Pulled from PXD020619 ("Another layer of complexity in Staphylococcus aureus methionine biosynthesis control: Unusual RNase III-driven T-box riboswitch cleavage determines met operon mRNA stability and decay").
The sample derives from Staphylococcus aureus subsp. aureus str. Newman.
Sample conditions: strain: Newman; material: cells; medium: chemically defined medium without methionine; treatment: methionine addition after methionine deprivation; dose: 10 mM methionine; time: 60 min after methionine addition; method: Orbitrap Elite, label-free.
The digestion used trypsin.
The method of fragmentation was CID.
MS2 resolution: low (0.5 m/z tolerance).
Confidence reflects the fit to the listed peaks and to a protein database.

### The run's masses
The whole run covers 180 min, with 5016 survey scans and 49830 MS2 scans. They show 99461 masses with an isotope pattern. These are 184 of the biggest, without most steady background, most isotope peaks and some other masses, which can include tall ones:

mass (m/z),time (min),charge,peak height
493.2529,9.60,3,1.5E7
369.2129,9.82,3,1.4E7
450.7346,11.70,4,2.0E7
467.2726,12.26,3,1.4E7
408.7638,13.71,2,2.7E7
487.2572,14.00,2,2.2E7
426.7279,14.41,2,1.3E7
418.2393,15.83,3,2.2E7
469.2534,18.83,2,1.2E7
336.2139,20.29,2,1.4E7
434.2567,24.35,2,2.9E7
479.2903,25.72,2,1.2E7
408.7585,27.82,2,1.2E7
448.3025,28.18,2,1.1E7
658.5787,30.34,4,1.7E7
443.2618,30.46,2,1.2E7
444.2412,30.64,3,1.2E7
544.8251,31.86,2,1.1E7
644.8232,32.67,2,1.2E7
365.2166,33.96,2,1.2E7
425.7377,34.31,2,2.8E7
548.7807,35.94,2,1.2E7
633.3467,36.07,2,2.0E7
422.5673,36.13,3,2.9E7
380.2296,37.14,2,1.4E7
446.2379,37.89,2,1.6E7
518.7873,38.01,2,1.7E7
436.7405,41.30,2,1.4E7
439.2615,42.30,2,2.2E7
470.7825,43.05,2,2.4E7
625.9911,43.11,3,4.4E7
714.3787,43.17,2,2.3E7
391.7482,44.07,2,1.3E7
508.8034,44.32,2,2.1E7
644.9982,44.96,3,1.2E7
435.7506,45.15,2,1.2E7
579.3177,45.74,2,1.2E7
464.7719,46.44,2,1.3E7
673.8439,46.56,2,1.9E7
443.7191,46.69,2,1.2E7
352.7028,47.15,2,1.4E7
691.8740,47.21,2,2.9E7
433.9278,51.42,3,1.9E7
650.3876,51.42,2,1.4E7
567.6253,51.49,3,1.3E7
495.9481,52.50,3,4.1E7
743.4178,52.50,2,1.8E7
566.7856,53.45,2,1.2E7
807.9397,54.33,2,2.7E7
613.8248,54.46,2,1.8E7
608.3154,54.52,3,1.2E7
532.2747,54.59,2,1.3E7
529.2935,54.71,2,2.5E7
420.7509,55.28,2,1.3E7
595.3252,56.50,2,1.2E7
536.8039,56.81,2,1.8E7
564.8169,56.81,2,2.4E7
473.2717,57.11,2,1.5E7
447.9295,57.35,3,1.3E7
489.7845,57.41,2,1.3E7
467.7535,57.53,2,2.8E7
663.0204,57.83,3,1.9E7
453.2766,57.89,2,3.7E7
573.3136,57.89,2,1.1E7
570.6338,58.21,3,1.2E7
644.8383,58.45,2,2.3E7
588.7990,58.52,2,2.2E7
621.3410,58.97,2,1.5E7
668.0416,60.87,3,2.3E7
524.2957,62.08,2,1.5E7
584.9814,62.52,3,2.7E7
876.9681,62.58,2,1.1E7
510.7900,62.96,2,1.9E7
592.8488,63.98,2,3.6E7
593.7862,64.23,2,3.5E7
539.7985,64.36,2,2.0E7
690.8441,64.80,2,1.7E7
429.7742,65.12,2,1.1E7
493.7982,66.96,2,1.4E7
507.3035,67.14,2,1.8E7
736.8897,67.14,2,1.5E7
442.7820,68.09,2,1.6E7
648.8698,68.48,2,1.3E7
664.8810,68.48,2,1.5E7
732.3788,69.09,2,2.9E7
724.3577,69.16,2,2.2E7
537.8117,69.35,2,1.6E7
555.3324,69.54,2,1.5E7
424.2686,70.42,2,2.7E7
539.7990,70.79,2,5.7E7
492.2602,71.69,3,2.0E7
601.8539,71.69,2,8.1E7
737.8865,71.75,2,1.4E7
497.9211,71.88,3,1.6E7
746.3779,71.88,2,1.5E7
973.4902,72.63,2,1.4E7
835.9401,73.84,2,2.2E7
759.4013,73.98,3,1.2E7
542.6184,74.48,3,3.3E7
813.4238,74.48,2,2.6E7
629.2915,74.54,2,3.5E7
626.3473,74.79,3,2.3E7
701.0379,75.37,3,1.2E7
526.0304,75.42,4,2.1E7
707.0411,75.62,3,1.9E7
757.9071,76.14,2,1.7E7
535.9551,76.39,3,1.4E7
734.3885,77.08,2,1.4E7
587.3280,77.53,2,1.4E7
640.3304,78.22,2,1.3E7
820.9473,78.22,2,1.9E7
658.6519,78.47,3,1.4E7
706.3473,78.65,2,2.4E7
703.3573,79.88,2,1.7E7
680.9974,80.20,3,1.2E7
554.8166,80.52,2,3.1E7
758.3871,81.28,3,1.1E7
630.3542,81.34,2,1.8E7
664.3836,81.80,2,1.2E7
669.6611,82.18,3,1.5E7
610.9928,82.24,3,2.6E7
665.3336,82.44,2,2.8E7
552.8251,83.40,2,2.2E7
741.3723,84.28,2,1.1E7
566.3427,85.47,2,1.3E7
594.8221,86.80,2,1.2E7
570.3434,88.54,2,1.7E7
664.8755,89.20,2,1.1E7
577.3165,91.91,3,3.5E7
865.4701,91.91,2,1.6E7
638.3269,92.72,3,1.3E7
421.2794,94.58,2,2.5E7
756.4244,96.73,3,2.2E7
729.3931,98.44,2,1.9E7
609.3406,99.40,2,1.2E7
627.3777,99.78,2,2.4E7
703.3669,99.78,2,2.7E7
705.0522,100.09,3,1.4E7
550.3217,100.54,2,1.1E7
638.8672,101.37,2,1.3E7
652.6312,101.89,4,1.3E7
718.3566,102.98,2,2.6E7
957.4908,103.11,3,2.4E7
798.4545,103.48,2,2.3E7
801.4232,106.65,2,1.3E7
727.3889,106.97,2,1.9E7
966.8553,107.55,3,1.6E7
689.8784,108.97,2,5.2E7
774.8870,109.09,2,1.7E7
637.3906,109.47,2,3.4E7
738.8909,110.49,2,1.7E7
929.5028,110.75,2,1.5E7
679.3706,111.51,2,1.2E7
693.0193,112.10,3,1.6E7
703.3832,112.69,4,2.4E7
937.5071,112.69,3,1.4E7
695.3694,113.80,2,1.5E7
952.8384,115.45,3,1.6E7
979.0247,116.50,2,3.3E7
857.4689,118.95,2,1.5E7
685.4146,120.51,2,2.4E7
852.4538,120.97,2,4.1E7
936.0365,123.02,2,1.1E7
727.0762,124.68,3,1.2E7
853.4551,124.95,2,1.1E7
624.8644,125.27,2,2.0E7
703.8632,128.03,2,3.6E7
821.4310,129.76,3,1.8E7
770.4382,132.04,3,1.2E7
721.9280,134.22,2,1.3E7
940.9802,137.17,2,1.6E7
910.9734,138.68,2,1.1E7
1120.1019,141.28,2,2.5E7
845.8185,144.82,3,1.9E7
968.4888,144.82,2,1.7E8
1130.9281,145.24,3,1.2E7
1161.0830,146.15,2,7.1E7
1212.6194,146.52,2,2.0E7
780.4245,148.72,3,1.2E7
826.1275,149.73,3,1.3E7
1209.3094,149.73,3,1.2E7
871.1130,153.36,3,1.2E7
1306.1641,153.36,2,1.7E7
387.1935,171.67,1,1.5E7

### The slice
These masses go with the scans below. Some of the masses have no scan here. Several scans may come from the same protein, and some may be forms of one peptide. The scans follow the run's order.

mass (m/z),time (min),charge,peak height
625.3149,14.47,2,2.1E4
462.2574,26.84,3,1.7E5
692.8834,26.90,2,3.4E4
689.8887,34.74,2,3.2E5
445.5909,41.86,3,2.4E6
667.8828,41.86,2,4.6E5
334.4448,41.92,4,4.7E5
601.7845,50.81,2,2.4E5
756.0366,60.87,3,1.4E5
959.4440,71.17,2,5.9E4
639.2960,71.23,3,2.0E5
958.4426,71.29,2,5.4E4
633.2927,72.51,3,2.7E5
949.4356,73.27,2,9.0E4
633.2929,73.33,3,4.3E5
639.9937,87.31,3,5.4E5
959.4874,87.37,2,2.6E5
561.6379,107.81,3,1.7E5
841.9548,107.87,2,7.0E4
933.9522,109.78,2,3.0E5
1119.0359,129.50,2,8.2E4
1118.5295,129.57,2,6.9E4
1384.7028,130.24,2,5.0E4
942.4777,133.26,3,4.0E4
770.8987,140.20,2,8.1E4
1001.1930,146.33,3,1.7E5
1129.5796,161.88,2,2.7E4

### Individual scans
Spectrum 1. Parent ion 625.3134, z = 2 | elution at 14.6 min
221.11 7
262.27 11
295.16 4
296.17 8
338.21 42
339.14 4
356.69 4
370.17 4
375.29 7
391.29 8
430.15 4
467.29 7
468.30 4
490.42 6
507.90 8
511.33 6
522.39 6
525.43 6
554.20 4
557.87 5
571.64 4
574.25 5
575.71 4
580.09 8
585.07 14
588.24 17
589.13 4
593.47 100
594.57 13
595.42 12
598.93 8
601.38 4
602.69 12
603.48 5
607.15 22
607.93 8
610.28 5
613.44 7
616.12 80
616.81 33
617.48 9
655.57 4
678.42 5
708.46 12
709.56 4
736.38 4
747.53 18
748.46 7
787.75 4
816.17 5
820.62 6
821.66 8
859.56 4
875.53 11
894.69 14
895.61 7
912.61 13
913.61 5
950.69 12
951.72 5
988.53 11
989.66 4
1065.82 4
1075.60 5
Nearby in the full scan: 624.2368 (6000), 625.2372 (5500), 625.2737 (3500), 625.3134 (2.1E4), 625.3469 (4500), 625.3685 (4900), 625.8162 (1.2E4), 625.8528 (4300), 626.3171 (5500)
Ion assignments: 262.27 = y2 +SR | 391.29 = y3 +E | 490.42 = y4 +V | 747.53 = y6 +QE | 875.53 = y7 +K | 375.29 = b3 +M[Oxidation]NL | 859.56 = b7 | 1075.60 = b9 +ES | 601.38 = y5-H2O | 613.44 = b5-H2O | 988.53 = b8 or y8 | 616.12 = precursor-H2O²⁺ | 748.46 = y6 M+1
Candidate: M[Oxidation]NLKQEVESR, near certain

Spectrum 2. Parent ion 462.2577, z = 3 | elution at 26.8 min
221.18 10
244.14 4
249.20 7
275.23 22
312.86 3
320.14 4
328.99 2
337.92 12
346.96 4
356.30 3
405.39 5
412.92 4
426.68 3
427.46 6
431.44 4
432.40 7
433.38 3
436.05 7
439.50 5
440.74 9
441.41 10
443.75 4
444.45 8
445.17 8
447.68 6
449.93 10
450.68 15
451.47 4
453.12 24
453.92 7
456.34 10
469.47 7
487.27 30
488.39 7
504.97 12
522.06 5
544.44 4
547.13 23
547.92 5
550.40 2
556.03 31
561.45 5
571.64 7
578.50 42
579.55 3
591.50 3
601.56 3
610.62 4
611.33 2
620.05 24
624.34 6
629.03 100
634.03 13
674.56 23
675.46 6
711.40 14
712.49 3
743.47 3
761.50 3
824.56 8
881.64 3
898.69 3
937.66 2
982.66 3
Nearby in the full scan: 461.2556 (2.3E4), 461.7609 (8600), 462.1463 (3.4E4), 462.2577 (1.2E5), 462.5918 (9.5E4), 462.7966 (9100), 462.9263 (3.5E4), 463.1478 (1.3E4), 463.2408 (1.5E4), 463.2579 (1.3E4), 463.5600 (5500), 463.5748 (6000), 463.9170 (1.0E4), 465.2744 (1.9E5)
Ion assignments: 275.23 = y3 +AGK | 487.27 = y5 +PD | 624.34 = y6 +H | 711.40 = y7 +S | 356.30 = y7²⁺ | 824.56 = y8 +I | 937.66 = y9 +I | 504.97 = y10²⁺ +A | 578.50 = y11²⁺ +F | 629.03 = y12²⁺ +T | 561.45 = b5 | 674.56 = b6 +I | 337.92 = b6²⁺ | 761.50 = b7 +S | 898.69 = b8 +H | 449.93 = b8²⁺ | 556.03 = b10²⁺ +PD | 591.50 = b11²⁺ +A | 743.47 = b7-H2O | 440.74 = b8-H2O²⁺ | 547.13 = b10-H2O²⁺ | 620.05 = b12²⁺ or y12-H2O²⁺ | 456.34 = precursor-H2O³⁺ | 488.39 = y5 M+1 | 675.46 = b6 M+1 | 712.49 = y7 M+1
Candidate: KTFAIISHPDAGK, near certain

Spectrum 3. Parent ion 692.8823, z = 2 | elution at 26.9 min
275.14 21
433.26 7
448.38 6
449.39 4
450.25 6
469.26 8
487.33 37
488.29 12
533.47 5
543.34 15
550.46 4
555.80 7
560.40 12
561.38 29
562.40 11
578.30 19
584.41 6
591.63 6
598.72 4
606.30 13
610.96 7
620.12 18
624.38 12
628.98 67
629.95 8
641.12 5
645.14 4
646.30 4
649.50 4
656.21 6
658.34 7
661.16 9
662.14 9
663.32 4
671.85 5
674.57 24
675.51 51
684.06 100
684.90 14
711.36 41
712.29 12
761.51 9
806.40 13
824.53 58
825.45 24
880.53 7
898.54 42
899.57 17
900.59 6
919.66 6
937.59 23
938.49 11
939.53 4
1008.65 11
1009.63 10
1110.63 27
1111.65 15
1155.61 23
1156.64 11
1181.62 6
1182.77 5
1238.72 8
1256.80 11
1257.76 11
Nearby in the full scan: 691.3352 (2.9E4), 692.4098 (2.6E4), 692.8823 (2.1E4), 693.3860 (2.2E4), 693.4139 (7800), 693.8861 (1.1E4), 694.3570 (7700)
Same neutral mass as scan 2, at another charge and at about the same time. The peaks in common include scan 2's y3, y5, y6, y7, y8, y9, y11²⁺ and y12²⁺.
Ion assignments: 275.14 = y3 +AGK | 487.33 = y5 +PD | 624.38 = y6 +H | 711.36 = y7 +S | 824.53 = y8 +I | 937.59 = y9 +I | 1008.65 = y10 +A | 1155.61 = y11 +F | 578.30 = y11²⁺ | 1256.80 = y12 +T | 628.98 = y12²⁺ | 448.38 = b4 | 561.38 = b5 +I | 674.57 = b6 +I | 761.51 = b7 +S | 898.54 = b8 +H | 1110.63 = b10 +PD | 555.80 = b10²⁺ | 1181.62 = b11 +A | 606.30 = y6-H2O | 806.40 = y8-H2O | 919.66 = y9-H2O | 543.34 = b5-H2O | 880.53 = b8-H2O | 533.47 = a5 | 684.06 = precursor-H2O²⁺ | 488.29 = y5 M+1 | 562.40 = b5 M+1 | 712.29 = y7 M+1 | 825.45 = y8 M+1 | 899.57 = b8 M+1 | 938.49 = y9 M+1 | 1111.65 = b10 M+1 | 1156.64 = y11 M+1 | 1182.77 = b11 M+1
Candidate: KTFAIISHPDAGK, near certain

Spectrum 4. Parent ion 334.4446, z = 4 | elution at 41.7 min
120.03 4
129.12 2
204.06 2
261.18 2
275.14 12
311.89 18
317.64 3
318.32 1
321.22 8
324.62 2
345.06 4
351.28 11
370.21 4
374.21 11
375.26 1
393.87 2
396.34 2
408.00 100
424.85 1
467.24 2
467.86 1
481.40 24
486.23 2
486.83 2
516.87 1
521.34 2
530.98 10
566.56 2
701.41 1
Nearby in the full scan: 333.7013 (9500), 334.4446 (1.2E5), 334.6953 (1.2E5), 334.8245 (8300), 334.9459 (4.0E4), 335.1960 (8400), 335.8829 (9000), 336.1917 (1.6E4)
Ion assignments: 204.06 = y2 +GK | 275.14 = y3 +A | 374.21 = y4 +V | 521.34 = y5 +F | 261.18 = y5²⁺ | 317.64 = y6²⁺ +I | 486.23 = y9²⁺ +AEH | 324.62 = y9³⁺ | 370.21 = y10³⁺ +H | 351.28 = b6²⁺ | 481.40 = b8²⁺ +IF | 321.22 = b8³⁺ | 530.98 = b9²⁺ +V | 408.00 = b7²⁺ or y11³⁺ | 120.03 = Imm-F | 375.26 = y4 M+1
Candidate: ILHAEHIFVAGK, near certain

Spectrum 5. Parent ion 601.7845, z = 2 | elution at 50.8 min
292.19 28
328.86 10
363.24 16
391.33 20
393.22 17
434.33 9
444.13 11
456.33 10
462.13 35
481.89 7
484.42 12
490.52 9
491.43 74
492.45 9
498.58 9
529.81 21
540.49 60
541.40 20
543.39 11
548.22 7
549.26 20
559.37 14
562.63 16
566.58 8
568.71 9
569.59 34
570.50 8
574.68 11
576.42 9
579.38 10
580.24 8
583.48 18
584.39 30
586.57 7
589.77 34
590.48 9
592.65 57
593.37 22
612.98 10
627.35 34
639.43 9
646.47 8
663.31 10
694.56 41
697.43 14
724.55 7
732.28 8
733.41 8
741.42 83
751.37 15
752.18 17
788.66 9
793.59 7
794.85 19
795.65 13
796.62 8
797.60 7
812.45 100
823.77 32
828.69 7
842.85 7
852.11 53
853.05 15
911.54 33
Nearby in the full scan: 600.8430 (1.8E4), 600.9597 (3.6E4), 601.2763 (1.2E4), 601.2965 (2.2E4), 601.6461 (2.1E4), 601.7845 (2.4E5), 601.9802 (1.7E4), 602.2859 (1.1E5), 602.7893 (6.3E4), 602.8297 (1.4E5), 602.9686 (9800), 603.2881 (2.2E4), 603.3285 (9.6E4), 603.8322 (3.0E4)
Ion assignments: 393.22 = y3 +AM[Oxidation]R | 540.49 = y4 +F | 627.35 = y5 +S | 741.42 = y6 +N | 812.45 = y7 +A | 911.54 = y8 +V | 456.33 = y8²⁺ | 529.81 = y9²⁺ +F | 292.19 = b3 +SGF | 391.33 = b4 +V | 576.42 = b6 +AN | 663.31 = b7 +S | 559.37 = b6-NH3 | 646.47 = b7-NH3 | 363.24 = a4 | 434.33 = a5 | 592.65 = precursor-H2O²⁺ | 541.40 = y4 M+1
Candidate: SGFVANSFAM[Oxidation]R, near certain

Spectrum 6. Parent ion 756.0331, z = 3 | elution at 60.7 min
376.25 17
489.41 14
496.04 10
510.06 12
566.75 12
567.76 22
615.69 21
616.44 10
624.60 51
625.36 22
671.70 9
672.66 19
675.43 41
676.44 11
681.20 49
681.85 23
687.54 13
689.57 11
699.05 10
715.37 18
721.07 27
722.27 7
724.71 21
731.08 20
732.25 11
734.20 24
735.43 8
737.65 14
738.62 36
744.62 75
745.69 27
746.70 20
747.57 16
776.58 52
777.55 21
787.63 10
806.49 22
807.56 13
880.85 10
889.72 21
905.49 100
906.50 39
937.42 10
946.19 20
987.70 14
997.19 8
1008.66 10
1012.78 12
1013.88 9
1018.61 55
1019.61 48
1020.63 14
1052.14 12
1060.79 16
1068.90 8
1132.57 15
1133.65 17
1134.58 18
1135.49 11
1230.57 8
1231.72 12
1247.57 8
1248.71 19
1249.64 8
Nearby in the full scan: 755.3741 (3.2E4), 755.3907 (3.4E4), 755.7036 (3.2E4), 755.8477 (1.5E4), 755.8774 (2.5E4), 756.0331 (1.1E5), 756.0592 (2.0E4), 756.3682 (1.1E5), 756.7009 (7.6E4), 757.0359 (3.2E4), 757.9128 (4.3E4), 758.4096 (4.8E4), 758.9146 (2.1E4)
Ion assignments: 376.25 = y3 +TQK | 489.41 = y4 +I | 675.43 = y6 +GE | 776.58 = y7 +T | 1133.65 = y10 +NNE | 1247.57 = y11 +N | 624.60 = y11²⁺ | 806.49 = b6 | 1018.61 = b8 +VI | 1132.57 = b9 +N | 1230.57 = y11-NH3 | 681.20 = y12²⁺ or b11²⁺ | 905.49 = b7 or y8 | 676.44 = y6 M+1 | 777.55 = y7 M+1 | 807.56 = b6 M+1
Candidate: YEDREIVINNNETGEITQK at M+1, very likely; alternatively EPSFMEGIKNLNLEDC[Carbamidomethyl]IEK, long shot
Another sequence also explains some of the peaks.

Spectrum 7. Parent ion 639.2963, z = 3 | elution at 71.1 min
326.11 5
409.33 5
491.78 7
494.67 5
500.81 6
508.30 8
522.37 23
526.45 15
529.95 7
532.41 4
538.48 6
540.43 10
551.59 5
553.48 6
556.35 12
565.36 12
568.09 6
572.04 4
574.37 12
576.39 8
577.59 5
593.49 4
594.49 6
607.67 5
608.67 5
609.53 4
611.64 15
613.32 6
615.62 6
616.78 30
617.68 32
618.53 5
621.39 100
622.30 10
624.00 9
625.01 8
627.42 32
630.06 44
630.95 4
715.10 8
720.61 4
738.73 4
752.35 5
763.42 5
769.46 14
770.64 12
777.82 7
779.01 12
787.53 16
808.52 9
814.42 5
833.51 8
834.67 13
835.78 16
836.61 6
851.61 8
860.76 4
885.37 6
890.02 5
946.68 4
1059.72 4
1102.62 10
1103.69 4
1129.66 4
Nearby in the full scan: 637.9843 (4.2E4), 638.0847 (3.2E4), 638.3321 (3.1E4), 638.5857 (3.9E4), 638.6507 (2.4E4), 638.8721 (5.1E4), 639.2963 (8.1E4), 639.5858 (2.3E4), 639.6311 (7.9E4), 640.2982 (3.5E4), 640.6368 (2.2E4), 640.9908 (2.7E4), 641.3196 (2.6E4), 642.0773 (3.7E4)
Ion assignments: 553.48 = y5 | 787.53 = y7 +FS | 1102.62 = y10 +ADE | 777.82 = y14²⁺ | 834.67 = y15²⁺ +L | 814.42 = b7 | 500.81 = b9²⁺ +AD | 1129.66 = b10 +E | 565.36 = b10²⁺ | 556.35 = b10-H2O²⁺ | 630.06 = b11-H2O²⁺ | 1103.69 = y10 M+1
Candidate: M[Oxidation]TLSHVEADEFSTFASK, very likely

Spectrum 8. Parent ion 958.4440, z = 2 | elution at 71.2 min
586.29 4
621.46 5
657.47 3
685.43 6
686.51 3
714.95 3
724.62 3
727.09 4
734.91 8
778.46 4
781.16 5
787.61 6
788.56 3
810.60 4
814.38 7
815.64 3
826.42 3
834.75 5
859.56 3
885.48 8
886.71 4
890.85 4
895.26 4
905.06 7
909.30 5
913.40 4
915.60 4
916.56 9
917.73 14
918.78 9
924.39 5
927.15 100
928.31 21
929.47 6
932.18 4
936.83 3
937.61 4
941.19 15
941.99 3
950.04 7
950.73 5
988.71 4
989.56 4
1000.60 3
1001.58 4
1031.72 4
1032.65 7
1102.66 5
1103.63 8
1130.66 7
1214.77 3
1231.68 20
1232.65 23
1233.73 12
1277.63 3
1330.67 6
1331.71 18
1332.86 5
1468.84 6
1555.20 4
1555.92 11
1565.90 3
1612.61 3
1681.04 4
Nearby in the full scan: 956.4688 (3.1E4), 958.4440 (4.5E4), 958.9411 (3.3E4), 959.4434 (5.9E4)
Same neutral mass as scan 7, at another charge and at about the same time. Shared peaks include scan 7's b7, y7 and y10.
Ion assignments: 787.61 = y7 | 916.56 = y8 +E | 1102.66 = y10 +AD | 1231.68 = y11 +E | 1330.67 = y12 +V | 586.29 = b5 | 685.43 = b6 +V | 814.38 = b7 +E | 885.48 = b8 +A | 1000.60 = b9 +D | 657.47 = a6 | 686.51 = b6 M+1 | 788.56 = y7 M+1
Candidate: M[Oxidation]TLSHVEADEFSTFASK, near certain

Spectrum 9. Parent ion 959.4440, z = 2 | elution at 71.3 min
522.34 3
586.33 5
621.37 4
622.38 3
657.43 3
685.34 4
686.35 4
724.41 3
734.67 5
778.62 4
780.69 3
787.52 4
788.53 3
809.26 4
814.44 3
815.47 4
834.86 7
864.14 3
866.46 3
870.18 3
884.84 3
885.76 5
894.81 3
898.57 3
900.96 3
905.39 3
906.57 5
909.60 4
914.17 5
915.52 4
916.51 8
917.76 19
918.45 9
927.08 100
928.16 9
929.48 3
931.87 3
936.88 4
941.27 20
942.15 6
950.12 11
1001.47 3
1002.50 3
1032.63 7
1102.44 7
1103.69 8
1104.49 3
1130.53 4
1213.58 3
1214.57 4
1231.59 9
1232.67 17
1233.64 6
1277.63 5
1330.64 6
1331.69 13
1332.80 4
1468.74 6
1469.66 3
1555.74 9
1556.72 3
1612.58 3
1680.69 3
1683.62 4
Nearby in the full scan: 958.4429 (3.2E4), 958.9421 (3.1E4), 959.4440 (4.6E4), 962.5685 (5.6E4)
Ion assignments: 787.52 = y7 | 916.51 = y8 +E | 1231.59 = y11 +EAD | 1330.64 = y12 +V | 586.33 = b5 | 685.34 = b6 +V | 814.44 = b7 +E | 898.57 = y8-H2O | 1213.58 = y11-H2O | 1214.57 = y11-NH3 | 657.43 = a6
Candidate: M[Oxidation]TLSHVEADEFSTFASK at M+2, near certain

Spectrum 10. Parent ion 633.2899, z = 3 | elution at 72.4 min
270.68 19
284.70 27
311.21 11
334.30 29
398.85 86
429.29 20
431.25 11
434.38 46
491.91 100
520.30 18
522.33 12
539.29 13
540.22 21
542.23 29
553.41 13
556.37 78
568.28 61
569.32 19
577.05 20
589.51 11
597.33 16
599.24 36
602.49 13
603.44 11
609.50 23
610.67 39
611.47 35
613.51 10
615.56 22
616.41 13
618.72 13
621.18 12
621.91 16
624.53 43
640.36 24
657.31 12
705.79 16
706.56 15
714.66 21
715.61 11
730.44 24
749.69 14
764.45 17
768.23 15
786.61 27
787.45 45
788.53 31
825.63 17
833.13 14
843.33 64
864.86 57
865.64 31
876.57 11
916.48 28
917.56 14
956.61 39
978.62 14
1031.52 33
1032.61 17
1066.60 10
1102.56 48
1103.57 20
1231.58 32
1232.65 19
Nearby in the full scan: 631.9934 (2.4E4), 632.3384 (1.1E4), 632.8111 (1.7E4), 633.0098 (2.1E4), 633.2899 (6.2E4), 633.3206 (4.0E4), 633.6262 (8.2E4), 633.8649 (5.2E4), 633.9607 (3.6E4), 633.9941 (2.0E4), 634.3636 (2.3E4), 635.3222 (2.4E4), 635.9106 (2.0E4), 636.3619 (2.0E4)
Relative to scan 7, this peptide measures about 18.02 Da lighter. The peaks in common include that scan's y5, y7 and y10. Moved by the same mass, divided by the ion's charge: that scan's b9²⁺ to 491.91, b10²⁺ to 556.37, y15²⁺ to 825.63.
Ion assignments: 553.41 = y5 | 640.36 = y6 +S | 787.45 = y7 +F | 916.48 = y8 +E | 1031.52 = y9 +D | 1102.56 = y10 +A | 1231.58 = y11 +E | 825.63 = y15²⁺ | 431.25 = b4 | 568.28 = b5 +H | 284.70 = b5²⁺ | 398.85 = b7²⁺ +VE | 434.38 = b8²⁺ +A | 491.91 = b9²⁺ +D | 556.37 = b10²⁺ +E | 833.13 = b15²⁺ | 876.57 = b16²⁺ +S | 334.30 = b6²⁺ or a3 | 569.32 = b5 M+1 | 917.56 = y8 M+1 | 1032.61 = y9 M+1 | 1103.57 = y10 M+1 | 1232.65 = y11 M+1
Candidate: M[Oxidation]TLS[Dehydrated]HVEADEFSTFASK, toss-up; alternatively M[Oxidation]T[Dehydrated]LSHVEADEFSTFASK, long shot
Positional isomers that this scan does not fully resolve.

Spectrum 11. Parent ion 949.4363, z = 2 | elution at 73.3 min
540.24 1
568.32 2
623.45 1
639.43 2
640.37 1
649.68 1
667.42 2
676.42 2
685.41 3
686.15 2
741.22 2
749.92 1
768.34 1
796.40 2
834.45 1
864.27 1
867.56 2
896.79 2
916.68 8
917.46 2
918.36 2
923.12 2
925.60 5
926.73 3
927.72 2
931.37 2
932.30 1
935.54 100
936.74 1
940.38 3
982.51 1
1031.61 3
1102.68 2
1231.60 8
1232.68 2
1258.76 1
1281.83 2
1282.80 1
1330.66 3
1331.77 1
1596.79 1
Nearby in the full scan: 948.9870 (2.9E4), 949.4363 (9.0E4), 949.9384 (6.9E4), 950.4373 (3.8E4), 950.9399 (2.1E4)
Ion assignments: 916.68 = y8 | 1031.61 = y9 +D | 1102.68 = y10 +A | 1231.60 = y11 +E | 1330.66 = y12 +V | 667.42 = b6 | 867.56 = b8 +EA | 639.43 = a6 | 940.38 = precursor-H2O²⁺ | 1232.68 = y11 M+1 | 1331.77 = y12 M+1
Candidate: M[Oxidation]T[Dehydrated]LSHVEADEFSTFASK, long shot

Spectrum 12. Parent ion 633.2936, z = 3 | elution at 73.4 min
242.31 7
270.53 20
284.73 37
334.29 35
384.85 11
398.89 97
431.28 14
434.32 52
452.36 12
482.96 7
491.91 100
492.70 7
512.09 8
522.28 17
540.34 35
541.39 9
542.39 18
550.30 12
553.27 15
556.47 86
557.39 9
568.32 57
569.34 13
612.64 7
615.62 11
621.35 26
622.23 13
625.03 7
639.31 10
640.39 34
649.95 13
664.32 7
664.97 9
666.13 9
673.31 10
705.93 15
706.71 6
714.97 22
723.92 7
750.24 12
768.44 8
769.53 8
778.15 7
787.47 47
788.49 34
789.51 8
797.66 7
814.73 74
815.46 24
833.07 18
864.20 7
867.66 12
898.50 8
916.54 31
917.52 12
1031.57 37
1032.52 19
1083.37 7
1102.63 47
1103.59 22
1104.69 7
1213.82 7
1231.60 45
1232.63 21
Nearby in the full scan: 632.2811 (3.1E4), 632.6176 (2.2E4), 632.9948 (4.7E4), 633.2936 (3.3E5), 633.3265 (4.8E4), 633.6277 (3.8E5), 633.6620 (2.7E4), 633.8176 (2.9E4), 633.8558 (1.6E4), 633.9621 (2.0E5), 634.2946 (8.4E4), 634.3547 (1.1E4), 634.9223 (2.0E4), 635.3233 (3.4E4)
Ion assignments: 452.36 = y4 | 553.27 = y5 +T | 640.39 = y6 +S | 787.47 = y7 +F | 916.54 = y8 +E | 1031.57 = y9 +D | 1102.63 = y10 +A | 1231.60 = y11 +E | 778.15 = y14²⁺ +SHV | 431.28 = b4 | 568.32 = b5 +H | 284.73 = b5²⁺ | 334.29 = b6²⁺ +V | 398.89 = b7²⁺ +E | 434.32 = b8²⁺ +A | 491.91 = b9²⁺ +D | 556.47 = b10²⁺ +E | 673.31 = b12²⁺ +FS | 723.92 = b13²⁺ +T | 797.66 = b14²⁺ +F | 833.07 = b15²⁺ +A | 898.50 = y8-H2O | 550.30 = b5-H2O | 482.96 = b9-H2O²⁺ | 664.32 = b12-H2O²⁺ | 714.97 = b13-H2O²⁺ | 540.34 = a5 | 768.44 = a7 | 569.34 = b5 M+1 | 917.52 = y8 M+1 | 1032.52 = y9 M+1 | 1103.59 = y10 M+1 | 1232.63 = y11 M+1
Candidate: M[Oxidation]T[Dehydrated]LSHVEADEFSTFASK, toss-up; alternatively M[Oxidation]TLS[Dehydrated]HVEADEFSTFASK, toss-up
Positional isomers that this scan does not fully resolve.

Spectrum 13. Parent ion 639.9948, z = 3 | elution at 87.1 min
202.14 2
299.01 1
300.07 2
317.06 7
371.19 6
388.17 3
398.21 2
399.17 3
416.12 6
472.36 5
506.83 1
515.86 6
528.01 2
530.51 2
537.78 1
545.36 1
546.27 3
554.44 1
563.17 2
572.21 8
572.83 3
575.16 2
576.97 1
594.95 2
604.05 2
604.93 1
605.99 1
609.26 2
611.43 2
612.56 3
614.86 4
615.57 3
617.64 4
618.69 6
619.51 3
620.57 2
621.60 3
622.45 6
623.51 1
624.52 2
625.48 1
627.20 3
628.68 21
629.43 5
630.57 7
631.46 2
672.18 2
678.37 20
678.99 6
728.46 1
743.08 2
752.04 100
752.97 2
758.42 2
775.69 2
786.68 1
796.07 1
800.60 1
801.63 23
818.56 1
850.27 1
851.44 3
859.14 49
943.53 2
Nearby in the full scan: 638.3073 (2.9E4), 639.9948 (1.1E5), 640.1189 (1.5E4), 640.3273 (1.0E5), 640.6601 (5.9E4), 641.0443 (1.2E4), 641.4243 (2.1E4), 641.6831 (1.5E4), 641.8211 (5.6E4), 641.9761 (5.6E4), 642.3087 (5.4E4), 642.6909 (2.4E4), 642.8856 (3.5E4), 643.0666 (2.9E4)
Ion assignments: 943.53 = y9 | 472.36 = y9²⁺ | 515.86 = y10²⁺ +S | 572.21 = y11²⁺ +I | 628.68 = y12²⁺ +I | 678.37 = y13²⁺ +V | 752.04 = y14²⁺ +F | 801.63 = y15²⁺ +V | 859.14 = y16²⁺ +D | 202.14 = b2 +SN | 317.06 = b3 +D | 416.12 = b4 +V | 563.17 = b5 +F | 300.07 = b3-NH3 | 399.17 = b4-NH3 | 546.27 = b5-NH3 | 758.42 = b7-NH3
Candidate: SNDVFVIISGSGSTEHLR, near certain

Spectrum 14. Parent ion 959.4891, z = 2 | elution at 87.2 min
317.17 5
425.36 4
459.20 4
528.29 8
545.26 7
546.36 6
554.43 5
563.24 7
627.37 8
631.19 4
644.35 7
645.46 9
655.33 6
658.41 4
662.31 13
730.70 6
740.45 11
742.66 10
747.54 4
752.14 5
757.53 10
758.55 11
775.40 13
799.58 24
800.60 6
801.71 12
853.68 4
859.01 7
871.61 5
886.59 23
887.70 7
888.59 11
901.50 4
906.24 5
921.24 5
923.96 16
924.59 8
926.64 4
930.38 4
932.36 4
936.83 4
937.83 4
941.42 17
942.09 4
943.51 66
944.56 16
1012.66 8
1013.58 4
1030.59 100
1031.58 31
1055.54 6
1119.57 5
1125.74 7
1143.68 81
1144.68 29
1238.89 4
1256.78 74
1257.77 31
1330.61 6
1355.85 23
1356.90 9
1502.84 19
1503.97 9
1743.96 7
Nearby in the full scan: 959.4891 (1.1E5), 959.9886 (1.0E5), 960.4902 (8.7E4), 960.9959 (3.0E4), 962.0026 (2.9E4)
Same neutral mass as scan 13, at another charge and at about the same time. Recurring here: that scan's b3, b5, y9, y14²⁺, y15²⁺ and y16²⁺.
Ion assignments: 425.36 = y3 +HLR | 554.43 = y4 +E | 655.33 = y5 +T | 742.66 = y6 +S | 799.58 = y7 +G | 886.59 = y8 +S | 943.51 = y9 +G | 1030.59 = y10 +S | 1143.68 = y11 +I | 1256.78 = y12 +I | 1355.85 = y13 +V | 1502.84 = y14 +F | 752.14 = y14²⁺ | 801.71 = y15²⁺ +V | 859.01 = y16²⁺ +D | 317.17 = b3 +SND | 563.24 = b5 +VF | 662.31 = b6 +V | 775.40 = b7 +I | 888.59 = b8 +I | 1119.57 = b11 +SGS | 1743.96 = b17 | 926.64 = y9-NH3 | 1012.66 = y10-H2O | 1125.74 = y11-H2O | 1238.89 = y12-H2O | 545.26 = b5-H2O | 644.35 = b6-H2O | 645.46 = b6-NH3 | 757.53 = b7-H2O | 758.55 = b7-NH3 | 871.61 = b8-NH3 | 747.54 = a7 | 800.60 = y7 M+1 | 887.70 = y8 M+1 | 944.56 = y9 M+1 | 1031.58 = y10 M+1 | 1144.68 = y11 M+1 | 1257.77 = y12 M+1 | 1356.90 = y13 M+1 | 1503.97 = y14 M+1
Candidate: SNDVFVIISGSGSTEHLR, near certain

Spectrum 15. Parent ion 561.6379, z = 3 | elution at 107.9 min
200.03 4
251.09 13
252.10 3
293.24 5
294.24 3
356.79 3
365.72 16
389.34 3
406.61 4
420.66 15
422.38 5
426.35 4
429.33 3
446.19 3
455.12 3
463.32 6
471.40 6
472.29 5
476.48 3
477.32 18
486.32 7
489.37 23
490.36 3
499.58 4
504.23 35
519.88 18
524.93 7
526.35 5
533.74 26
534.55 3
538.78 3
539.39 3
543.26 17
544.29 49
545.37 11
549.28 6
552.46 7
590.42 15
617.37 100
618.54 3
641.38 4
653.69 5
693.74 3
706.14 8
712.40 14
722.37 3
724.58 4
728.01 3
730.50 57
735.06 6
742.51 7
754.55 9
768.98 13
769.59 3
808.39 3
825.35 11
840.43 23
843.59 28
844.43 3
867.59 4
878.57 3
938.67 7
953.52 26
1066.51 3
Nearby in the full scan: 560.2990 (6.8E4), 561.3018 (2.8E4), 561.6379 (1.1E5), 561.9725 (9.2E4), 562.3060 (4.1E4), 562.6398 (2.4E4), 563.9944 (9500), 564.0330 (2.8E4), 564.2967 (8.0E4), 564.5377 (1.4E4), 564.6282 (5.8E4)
Ion assignments: 389.34 = y3 +ELK | 504.23 = y4 +D | 617.37 = y5 +L | 730.50 = y6 +I | 365.72 = y6²⁺ | 843.59 = y7 +L | 422.38 = y7²⁺ | 742.51 = y12²⁺ | 549.28 = b5 | 840.43 = b7 +YQ | 420.66 = b7²⁺ | 953.52 = b8 +L | 1066.51 = b9 +I | 533.74 = b9²⁺ | 590.42 = b10²⁺ +L | 768.98 = b13²⁺ +DEL | 477.32 = b8²⁺ or y8-H2O²⁺ | 712.40 = b6 or b12²⁺ | 618.54 = y5 M+1 | 844.43 = y7 M+1
Candidate: AKFSDYQLILDELK, near certain

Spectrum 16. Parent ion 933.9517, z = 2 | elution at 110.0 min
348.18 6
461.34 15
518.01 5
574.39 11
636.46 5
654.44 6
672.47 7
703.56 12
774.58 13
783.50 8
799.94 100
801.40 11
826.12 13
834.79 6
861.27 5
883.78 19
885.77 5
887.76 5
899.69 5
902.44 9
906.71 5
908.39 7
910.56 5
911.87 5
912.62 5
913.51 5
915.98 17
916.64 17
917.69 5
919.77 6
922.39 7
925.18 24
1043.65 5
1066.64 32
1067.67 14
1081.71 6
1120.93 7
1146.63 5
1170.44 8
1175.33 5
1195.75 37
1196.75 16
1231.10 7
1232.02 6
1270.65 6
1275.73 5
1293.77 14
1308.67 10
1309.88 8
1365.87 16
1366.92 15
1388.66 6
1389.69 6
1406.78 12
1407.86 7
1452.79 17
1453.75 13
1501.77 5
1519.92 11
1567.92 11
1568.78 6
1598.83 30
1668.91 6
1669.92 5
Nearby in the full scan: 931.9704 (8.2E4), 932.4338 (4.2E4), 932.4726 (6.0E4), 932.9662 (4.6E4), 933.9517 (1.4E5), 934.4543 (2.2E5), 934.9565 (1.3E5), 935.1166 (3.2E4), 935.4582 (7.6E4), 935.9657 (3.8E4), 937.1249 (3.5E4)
Ion assignments: 348.18 = y3 +SNK | 461.34 = y4 +L | 574.39 = y5 +I | 703.56 = y6 +E | 774.58 = y7 +A | 1066.64 = y9 +EY | 1195.75 = y10 +E | 1308.67 = y11 +L | 1365.87 = y12 +G | 1452.79 = y13 +S | 1567.92 = y14 +D | 1668.91 = y15 +T | 883.78 = y16²⁺ +P | 672.47 = b7 | 801.40 = b8 +E | 1293.77 = b12 | 1406.78 = b13 +I | 1519.92 = b14 +L | 919.77 = y8-H2O | 826.12 = y15-H2O²⁺ | 654.44 = b7-H2O | 783.50 = b8-H2O | 912.62 = b9-H2O | 1146.63 = b11-H2O | 1275.73 = b12-H2O | 1388.66 = b13-H2O | 1501.77 = b14-H2O | 925.18 = precursor-H2O²⁺ | 1067.67 = y9 M+1 | 1196.75 = y10 M+1 | 1366.92 = y12 M+1 | 1407.86 = b13 M+1 | 1453.75 = y13 M+1 | 1568.78 = y14 M+1 | 1669.92 = y15 M+1
Candidate: TPTDSGLEEYAEILSNK, near certain

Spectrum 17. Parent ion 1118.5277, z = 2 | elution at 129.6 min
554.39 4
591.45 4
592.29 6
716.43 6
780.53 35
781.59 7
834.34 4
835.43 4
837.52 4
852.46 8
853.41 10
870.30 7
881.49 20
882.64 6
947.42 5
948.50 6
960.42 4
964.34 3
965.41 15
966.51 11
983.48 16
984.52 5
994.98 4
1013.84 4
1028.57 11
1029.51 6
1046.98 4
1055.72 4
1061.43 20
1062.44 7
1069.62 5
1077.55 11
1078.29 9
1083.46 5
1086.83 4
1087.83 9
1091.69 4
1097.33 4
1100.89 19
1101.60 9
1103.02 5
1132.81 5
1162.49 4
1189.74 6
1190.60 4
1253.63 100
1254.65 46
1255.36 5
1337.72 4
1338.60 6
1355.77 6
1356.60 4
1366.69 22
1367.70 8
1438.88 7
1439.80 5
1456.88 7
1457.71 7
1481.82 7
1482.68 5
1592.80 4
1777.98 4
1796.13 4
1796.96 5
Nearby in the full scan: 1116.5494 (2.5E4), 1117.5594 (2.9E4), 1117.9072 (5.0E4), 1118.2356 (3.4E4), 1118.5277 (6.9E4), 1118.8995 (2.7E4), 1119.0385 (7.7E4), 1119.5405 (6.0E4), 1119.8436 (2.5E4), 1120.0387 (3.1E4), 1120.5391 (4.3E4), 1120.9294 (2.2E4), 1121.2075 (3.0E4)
Ion assignments: 554.39 = y4 | 780.53 = y6 +PE | 881.49 = y7 +T | 1028.57 = y8 +F | 1253.63 = y10 +PQ | 1366.69 = y11 +L | 1481.82 = y12 +D | 983.48 = b8 | 1355.77 = b11 +PQF | 1592.80 = y13-NH3 | 852.46 = b7-H2O | 853.41 = b7-NH3 | 965.41 = b8-H2O | 1337.72 = b11-H2O | 1338.60 = b11-NH3 | 1777.98 = b15-H2O | 781.59 = y6 M+1 | 882.64 = y7 M+1 | 984.52 = b8 M+1 | 1029.51 = y8 M+1 | 1254.65 = y10 M+1 | 1356.60 = b11 M+1 | 1367.70 = y11 M+1 | 1482.68 = y12 M+1
Candidate: QTYSFQDLPQFTPEIFM[Oxidation]K, very likely

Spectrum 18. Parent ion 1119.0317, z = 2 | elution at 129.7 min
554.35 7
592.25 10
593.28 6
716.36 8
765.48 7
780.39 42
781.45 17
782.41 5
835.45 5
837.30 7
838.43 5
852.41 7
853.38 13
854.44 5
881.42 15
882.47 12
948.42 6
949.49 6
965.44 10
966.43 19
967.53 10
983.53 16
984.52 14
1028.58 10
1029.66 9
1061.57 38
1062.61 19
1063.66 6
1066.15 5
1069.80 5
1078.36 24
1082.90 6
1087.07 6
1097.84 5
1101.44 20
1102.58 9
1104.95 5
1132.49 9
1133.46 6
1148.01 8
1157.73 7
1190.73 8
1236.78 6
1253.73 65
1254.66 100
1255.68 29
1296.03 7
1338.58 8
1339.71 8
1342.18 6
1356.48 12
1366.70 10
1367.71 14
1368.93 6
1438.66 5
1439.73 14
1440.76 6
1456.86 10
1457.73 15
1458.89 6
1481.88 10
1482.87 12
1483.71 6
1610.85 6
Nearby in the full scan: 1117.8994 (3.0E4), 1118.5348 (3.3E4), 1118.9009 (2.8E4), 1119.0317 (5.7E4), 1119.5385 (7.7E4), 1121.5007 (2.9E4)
Against scan 17, this peptide measures about 1.01 Da heavier. Recurring here: scan 17's b8, y4, y6, y7 and y8.
Ion assignments: 554.35 = y4 | 780.39 = y6 +PE | 881.42 = y7 +T | 1028.58 = y8 +F | 1157.73 = y9 +Q[Deamidated] | 1254.66 = y10 +P | 1367.71 = y11 +L | 1482.87 = y12 +D | 1610.85 = y13 +Q | 983.53 = b8 | 1457.73 = b12 | 852.41 = b7-H2O | 853.38 = b7-NH3 | 965.44 = b8-H2O | 966.43 = b8-NH3 | 1338.58 = b11-H2O | 1439.73 = b12-H2O | 781.45 = y6 M+1 | 854.44 = b7-NH3 M+1 | 967.53 = b8-NH3 M+1 | 1255.68 = y10 M+1 | 1339.71 = b11-H2O M+1 | 1458.89 = b12 M+1 | 1483.71 = y12 M+1
Candidate: QTYSFQDLPQ[Deamidated]FTPEIFM[Oxidation]K, very likely

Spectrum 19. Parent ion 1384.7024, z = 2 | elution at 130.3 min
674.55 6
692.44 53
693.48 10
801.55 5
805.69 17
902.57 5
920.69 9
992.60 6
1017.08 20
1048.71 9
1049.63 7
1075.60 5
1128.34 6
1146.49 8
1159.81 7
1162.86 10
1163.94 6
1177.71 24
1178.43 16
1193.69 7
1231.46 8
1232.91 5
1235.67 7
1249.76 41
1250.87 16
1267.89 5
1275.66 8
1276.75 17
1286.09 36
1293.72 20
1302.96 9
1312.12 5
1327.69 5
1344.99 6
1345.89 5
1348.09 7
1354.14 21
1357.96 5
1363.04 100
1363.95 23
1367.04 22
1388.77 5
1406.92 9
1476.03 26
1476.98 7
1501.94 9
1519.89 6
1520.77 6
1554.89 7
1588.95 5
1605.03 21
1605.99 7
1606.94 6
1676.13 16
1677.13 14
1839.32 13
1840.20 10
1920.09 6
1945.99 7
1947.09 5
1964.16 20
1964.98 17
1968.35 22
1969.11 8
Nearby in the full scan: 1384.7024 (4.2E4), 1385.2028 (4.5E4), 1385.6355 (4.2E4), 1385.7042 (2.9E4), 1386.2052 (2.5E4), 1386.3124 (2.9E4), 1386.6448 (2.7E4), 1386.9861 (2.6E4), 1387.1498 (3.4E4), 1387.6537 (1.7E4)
Against scan 16, this peptide measures about 901.50 Da heavier. Recurring here: that scan's b8, b12, b13 and b14. Moved by the same mass: that scan's y3 to 1249.76 (y11 here), y4 to 1363.04 (y12 here), y5 to 1476.03 (y13 here), y6 to 1605.03 (y14 here), y7 to 1676.13 (y15 here).
Ion assignments: 692.44 = y6 | 805.69 = y7 +I | 920.69 = y8 +D | 1048.71 = y9 +K | 1162.86 = y10 +N | 1249.76 = y11 +S | 1363.04 = y12 +L | 1476.03 = y13 +I | 1605.03 = y14 +E | 1676.13 = y15 +A | 1839.32 = y16 +Y | 1968.35 = y17 +E | 1177.71 = y21²⁺ | 1286.09 = y23²⁺ +TD | 801.55 = b8 | 1293.72 = b12 | 1406.92 = b13 +I | 1519.89 = b14 +L | 1606.94 = b15 +S | 1964.16 = b18 +NKD | 674.55 = y6-H2O | 1232.91 = y11-NH3 | 1344.99 = y12-H2O | 1075.60 = b10-H2O | 1275.66 = b12-H2O | 1388.77 = b13-H2O | 1501.94 = b14-H2O | 1588.95 = b15-H2O | 1945.99 = b18-H2O | 902.57 = a9 | 1276.75 = b12-NH3 or y23-H2O²⁺ | 693.48 = y6 M+1 | 1049.63 = y9 M+1 | 1163.94 = y10 M+1 | 1250.87 = y11 M+1 | 1363.95 = y12 M+1 | 1476.98 = y13 M+1 | 1520.77 = b14 M+1 | 1605.99 = y14 M+1 | 1677.13 = y15 M+1 | 1840.20 = y16 M+1 | 1964.98 = b18 M+1
Candidate: TPTDSGLEEYAEILSNKDIPFTTVK, near certain

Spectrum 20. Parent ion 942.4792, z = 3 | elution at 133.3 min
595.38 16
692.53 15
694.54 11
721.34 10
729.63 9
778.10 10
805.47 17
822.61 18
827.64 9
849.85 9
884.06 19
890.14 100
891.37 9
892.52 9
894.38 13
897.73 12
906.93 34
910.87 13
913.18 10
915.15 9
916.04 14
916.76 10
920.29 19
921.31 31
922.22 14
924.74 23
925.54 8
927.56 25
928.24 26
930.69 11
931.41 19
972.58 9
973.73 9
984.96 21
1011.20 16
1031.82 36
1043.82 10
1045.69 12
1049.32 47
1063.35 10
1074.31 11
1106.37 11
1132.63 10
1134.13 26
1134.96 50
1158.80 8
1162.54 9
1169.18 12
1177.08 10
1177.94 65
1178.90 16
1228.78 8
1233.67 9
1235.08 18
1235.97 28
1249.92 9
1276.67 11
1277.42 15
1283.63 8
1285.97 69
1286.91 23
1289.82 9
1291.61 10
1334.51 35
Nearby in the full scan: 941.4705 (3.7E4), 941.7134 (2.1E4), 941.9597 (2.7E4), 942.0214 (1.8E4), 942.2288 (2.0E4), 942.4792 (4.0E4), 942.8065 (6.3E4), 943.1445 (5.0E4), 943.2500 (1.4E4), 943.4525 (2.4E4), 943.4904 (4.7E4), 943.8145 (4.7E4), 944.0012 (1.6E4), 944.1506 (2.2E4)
Against scan 19, this peptide measures about 57.03 Da heavier. Recurring here: scan 19's y6, y7, y10, y21²⁺ and y23²⁺.
Ion assignments: 595.38 = y5 | 692.53 = y6 +P | 805.47 = y7 +I | 1162.54 = y10 +NKD | 1049.32 = y18²⁺ | 1134.13 = y20²⁺ +GL | 1177.94 = y21²⁺ +S | 1235.08 = y22²⁺ +D | 1285.97 = y23²⁺ +T | 1334.51 = y24²⁺ +P | 1011.20 = b18²⁺ | 920.29 = y16²⁺ or y8
Candidate: [Carbamidomethyl]-TPTDSGLEEYAEILSNKDIPFTTVK, toss-up

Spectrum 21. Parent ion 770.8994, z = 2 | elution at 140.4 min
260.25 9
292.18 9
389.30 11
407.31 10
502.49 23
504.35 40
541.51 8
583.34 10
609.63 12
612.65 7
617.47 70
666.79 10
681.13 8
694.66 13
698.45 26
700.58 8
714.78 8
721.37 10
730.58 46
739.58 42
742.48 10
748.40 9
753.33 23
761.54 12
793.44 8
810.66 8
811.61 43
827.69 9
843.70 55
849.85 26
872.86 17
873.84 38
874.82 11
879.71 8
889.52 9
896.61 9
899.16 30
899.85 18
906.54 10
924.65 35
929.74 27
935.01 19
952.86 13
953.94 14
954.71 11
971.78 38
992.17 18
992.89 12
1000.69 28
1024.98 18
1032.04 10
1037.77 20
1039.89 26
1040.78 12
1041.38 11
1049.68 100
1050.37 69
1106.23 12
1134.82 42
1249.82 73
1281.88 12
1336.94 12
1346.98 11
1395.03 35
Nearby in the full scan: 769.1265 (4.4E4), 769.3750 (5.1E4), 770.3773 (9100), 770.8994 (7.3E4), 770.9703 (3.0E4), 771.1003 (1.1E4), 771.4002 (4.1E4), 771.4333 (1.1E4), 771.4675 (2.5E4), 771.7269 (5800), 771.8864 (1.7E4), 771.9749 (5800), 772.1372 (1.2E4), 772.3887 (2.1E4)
Compared with scan 15, the neutral mass is about 142.11 Da lighter. Recurring here: scan 15's y4, y5, y6 and y7. Shifted by that mass: that scan's b5 to 407.31 (b3 here), b7 to 698.45 (b5 here), b8 to 811.61 (b6 here), b9 to 924.65 (b7 here).
Ion assignments: 260.25 = y2 +LK | 504.35 = y4 +DE | 617.47 = y5 +L | 730.58 = y6 +I | 843.70 = y7 +L | 971.78 = y8 +Q | 1134.82 = y9 +Y | 1249.82 = y10 +D | 1336.94 = y11 +S | 292.18 = b2 +[Carbamidomethyl]-FS | 407.31 = b3 +D | 698.45 = b5 +YQ | 811.61 = b6 +L | 924.65 = b7 +I | 1037.77 = b8 +L | 1281.88 = b10 +DE | 1395.03 = b11 +L | 389.30 = b3-H2O | 793.44 = b6-H2O | 906.54 = b7-H2O | 896.61 = a7
Candidate: [Carbamidomethyl]-FSDYQLILDELK, very likely

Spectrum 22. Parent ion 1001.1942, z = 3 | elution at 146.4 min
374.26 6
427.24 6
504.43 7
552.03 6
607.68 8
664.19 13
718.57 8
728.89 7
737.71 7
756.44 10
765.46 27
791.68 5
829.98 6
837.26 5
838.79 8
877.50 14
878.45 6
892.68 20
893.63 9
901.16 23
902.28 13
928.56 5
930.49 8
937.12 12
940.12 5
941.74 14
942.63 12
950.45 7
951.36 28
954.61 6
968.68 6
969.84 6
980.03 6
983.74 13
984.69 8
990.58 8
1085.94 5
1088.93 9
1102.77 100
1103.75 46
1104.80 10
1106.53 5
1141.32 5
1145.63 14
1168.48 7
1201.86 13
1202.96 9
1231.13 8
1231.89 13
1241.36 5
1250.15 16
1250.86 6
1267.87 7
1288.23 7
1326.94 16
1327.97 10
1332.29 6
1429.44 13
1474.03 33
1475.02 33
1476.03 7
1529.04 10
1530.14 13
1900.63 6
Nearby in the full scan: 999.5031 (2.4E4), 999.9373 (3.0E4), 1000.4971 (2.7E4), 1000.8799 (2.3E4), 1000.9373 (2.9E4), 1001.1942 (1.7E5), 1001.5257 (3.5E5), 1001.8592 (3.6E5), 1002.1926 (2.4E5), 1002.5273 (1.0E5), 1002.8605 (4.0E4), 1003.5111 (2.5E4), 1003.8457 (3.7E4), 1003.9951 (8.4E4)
Ion assignments: 504.43 = y4 | 791.68 = y7 +SAE | 892.68 = y8 +T | 1102.77 = y10 +PI | 552.03 = y10²⁺ | 1201.86 = y11 +V | 1529.04 = y14 +PTE | 838.79 = y15²⁺ +F | 983.74 = b9 | 607.68 = b11²⁺ +TE | 1326.94 = b12 +L | 664.19 = b12²⁺ | 1474.03 = b13 +F | 737.71 = b13²⁺ | 901.16 = b16²⁺ +PTE | 1106.53 = b20²⁺ | 941.74 = b17-H2O²⁺ | 893.63 = y8 M+1 | 984.69 = b9 M+1 | 1103.75 = y10 M+1 | 1202.96 = y11 M+1 | 1327.97 = b12 M+1 | 1475.02 = b13 M+1
Candidate: FAQDLGHTITELFPTEVPITSAEPFIK, very likely

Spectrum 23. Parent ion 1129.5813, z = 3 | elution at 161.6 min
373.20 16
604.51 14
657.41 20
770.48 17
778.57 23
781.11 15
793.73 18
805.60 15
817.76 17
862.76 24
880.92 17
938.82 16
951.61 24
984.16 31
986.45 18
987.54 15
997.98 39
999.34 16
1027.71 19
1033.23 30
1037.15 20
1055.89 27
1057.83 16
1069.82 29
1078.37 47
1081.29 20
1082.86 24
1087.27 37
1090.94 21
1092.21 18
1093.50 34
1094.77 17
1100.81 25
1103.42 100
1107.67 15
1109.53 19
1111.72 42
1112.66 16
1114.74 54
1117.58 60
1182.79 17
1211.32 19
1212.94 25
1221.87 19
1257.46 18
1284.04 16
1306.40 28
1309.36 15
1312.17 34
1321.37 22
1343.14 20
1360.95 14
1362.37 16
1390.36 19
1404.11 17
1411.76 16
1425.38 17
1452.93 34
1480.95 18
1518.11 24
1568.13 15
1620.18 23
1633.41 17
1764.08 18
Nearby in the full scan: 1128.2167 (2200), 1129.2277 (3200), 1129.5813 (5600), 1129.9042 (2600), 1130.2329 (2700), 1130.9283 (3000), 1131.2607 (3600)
Ion assignments: none made
Candidate: no peptide assigned

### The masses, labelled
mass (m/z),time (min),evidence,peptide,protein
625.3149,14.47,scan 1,M[Oxidation]NLKQEVESR,prfC
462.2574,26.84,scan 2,KTFAIISHPDAGK,prfC
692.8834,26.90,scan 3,KTFAIISHPDAGK,prfC
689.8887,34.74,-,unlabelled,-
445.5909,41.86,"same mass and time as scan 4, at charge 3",ILHAEHIFVAGK,Uncharacterized protein (A0A0H3KB62)
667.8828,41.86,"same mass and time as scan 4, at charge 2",ILHAEHIFVAGK,Uncharacterized protein (A0A0H3KB62)
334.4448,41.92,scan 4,ILHAEHIFVAGK,Uncharacterized protein (A0A0H3KB62)
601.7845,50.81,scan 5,SGFVANSFAM[Oxidation]R,Uncharacterized protein (A0A0H3KB62)
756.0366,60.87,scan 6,YEDREIVINNNETGEITQK at M+1,ilvE
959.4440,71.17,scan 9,M[Oxidation]TLSHVEADEFSTFASK at M+2,Uncharacterized protein (A0A0H3KB62)
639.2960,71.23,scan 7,M[Oxidation]TLSHVEADEFSTFASK,Uncharacterized protein (A0A0H3KB62)
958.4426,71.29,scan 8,M[Oxidation]TLSHVEADEFSTFASK,Uncharacterized protein (A0A0H3KB62)
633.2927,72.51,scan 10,M[Oxidation]TLS[Dehydrated]HVEADEFSTFASK (site uncertain),Uncharacterized protein (A0A0H3KB62)
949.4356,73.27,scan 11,M[Oxidation]T[Dehydrated]LSHVEADEFSTFASK (only a guess),"Uncharacterized protein (A0A0H3KB62), if the peptide is right"
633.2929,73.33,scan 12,M[Oxidation]T[Dehydrated]LSHVEADEFSTFASK (site uncertain),Uncharacterized protein (A0A0H3KB62)
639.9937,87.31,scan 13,SNDVFVIISGSGSTEHLR,Uncharacterized protein (A0A0H3KB62)
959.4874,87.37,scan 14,SNDVFVIISGSGSTEHLR,Uncharacterized protein (A0A0H3KB62)
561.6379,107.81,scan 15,AKFSDYQLILDELK,Uncharacterized protein (A0A0H3KB62)
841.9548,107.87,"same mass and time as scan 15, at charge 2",AKFSDYQLILDELK,Uncharacterized protein (A0A0H3KB62)
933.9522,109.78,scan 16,TPTDSGLEEYAEILSNK,Uncharacterized protein (A0A0H3KGE4)
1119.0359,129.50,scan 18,QTYSFQDLPQ[Deamidated]FTPEIFM[Oxidation]K,prfC
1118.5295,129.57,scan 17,QTYSFQDLPQFTPEIFM[Oxidation]K,prfC
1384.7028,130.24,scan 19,TPTDSGLEEYAEILSNKDIPFTTVK,Uncharacterized protein (A0A0H3KGE4)
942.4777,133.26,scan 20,[Carbamidomethyl]-TPTDSGLEEYAEILSNKDIPFTTVK (uncertain),"Uncharacterized protein (A0A0H3KGE4), if the peptide is right"
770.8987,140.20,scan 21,[Carbamidomethyl]-FSDYQLILDELK,Uncharacterized protein (A0A0H3KB62)
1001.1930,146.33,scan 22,FAQDLGHTITELFPTEVPITSAEPFIK,NAD(P)/FAD-dependent oxidoreductase (A0A0H3K939)
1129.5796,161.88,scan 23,unlabelled,-

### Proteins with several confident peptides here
- Scans 1, 2, 3, 17 and 18: 3 peptides of Peptide chain release factor 3 (prfC, A6QFN0). These scans cover residues 1-23 and 378-395 of its 520 residues.
- Scans 4, 5, 7, 8, 9, 10, 12, 13, 14, 15 and 21: 6 peptides of Uncharacterized protein (NWMN_0534, A0A0H3KB62). These scans cover residues 2-44, 47-57 and 78-95 of its 182 residues. Scan 11 may belong here too.
- Scans 16 and 19: 2 peptides of Uncharacterized protein (NWMN_1324, A0A0H3KGE4). These scans cover residues 72-96 of its 269 residues. Scan 20 may belong here too.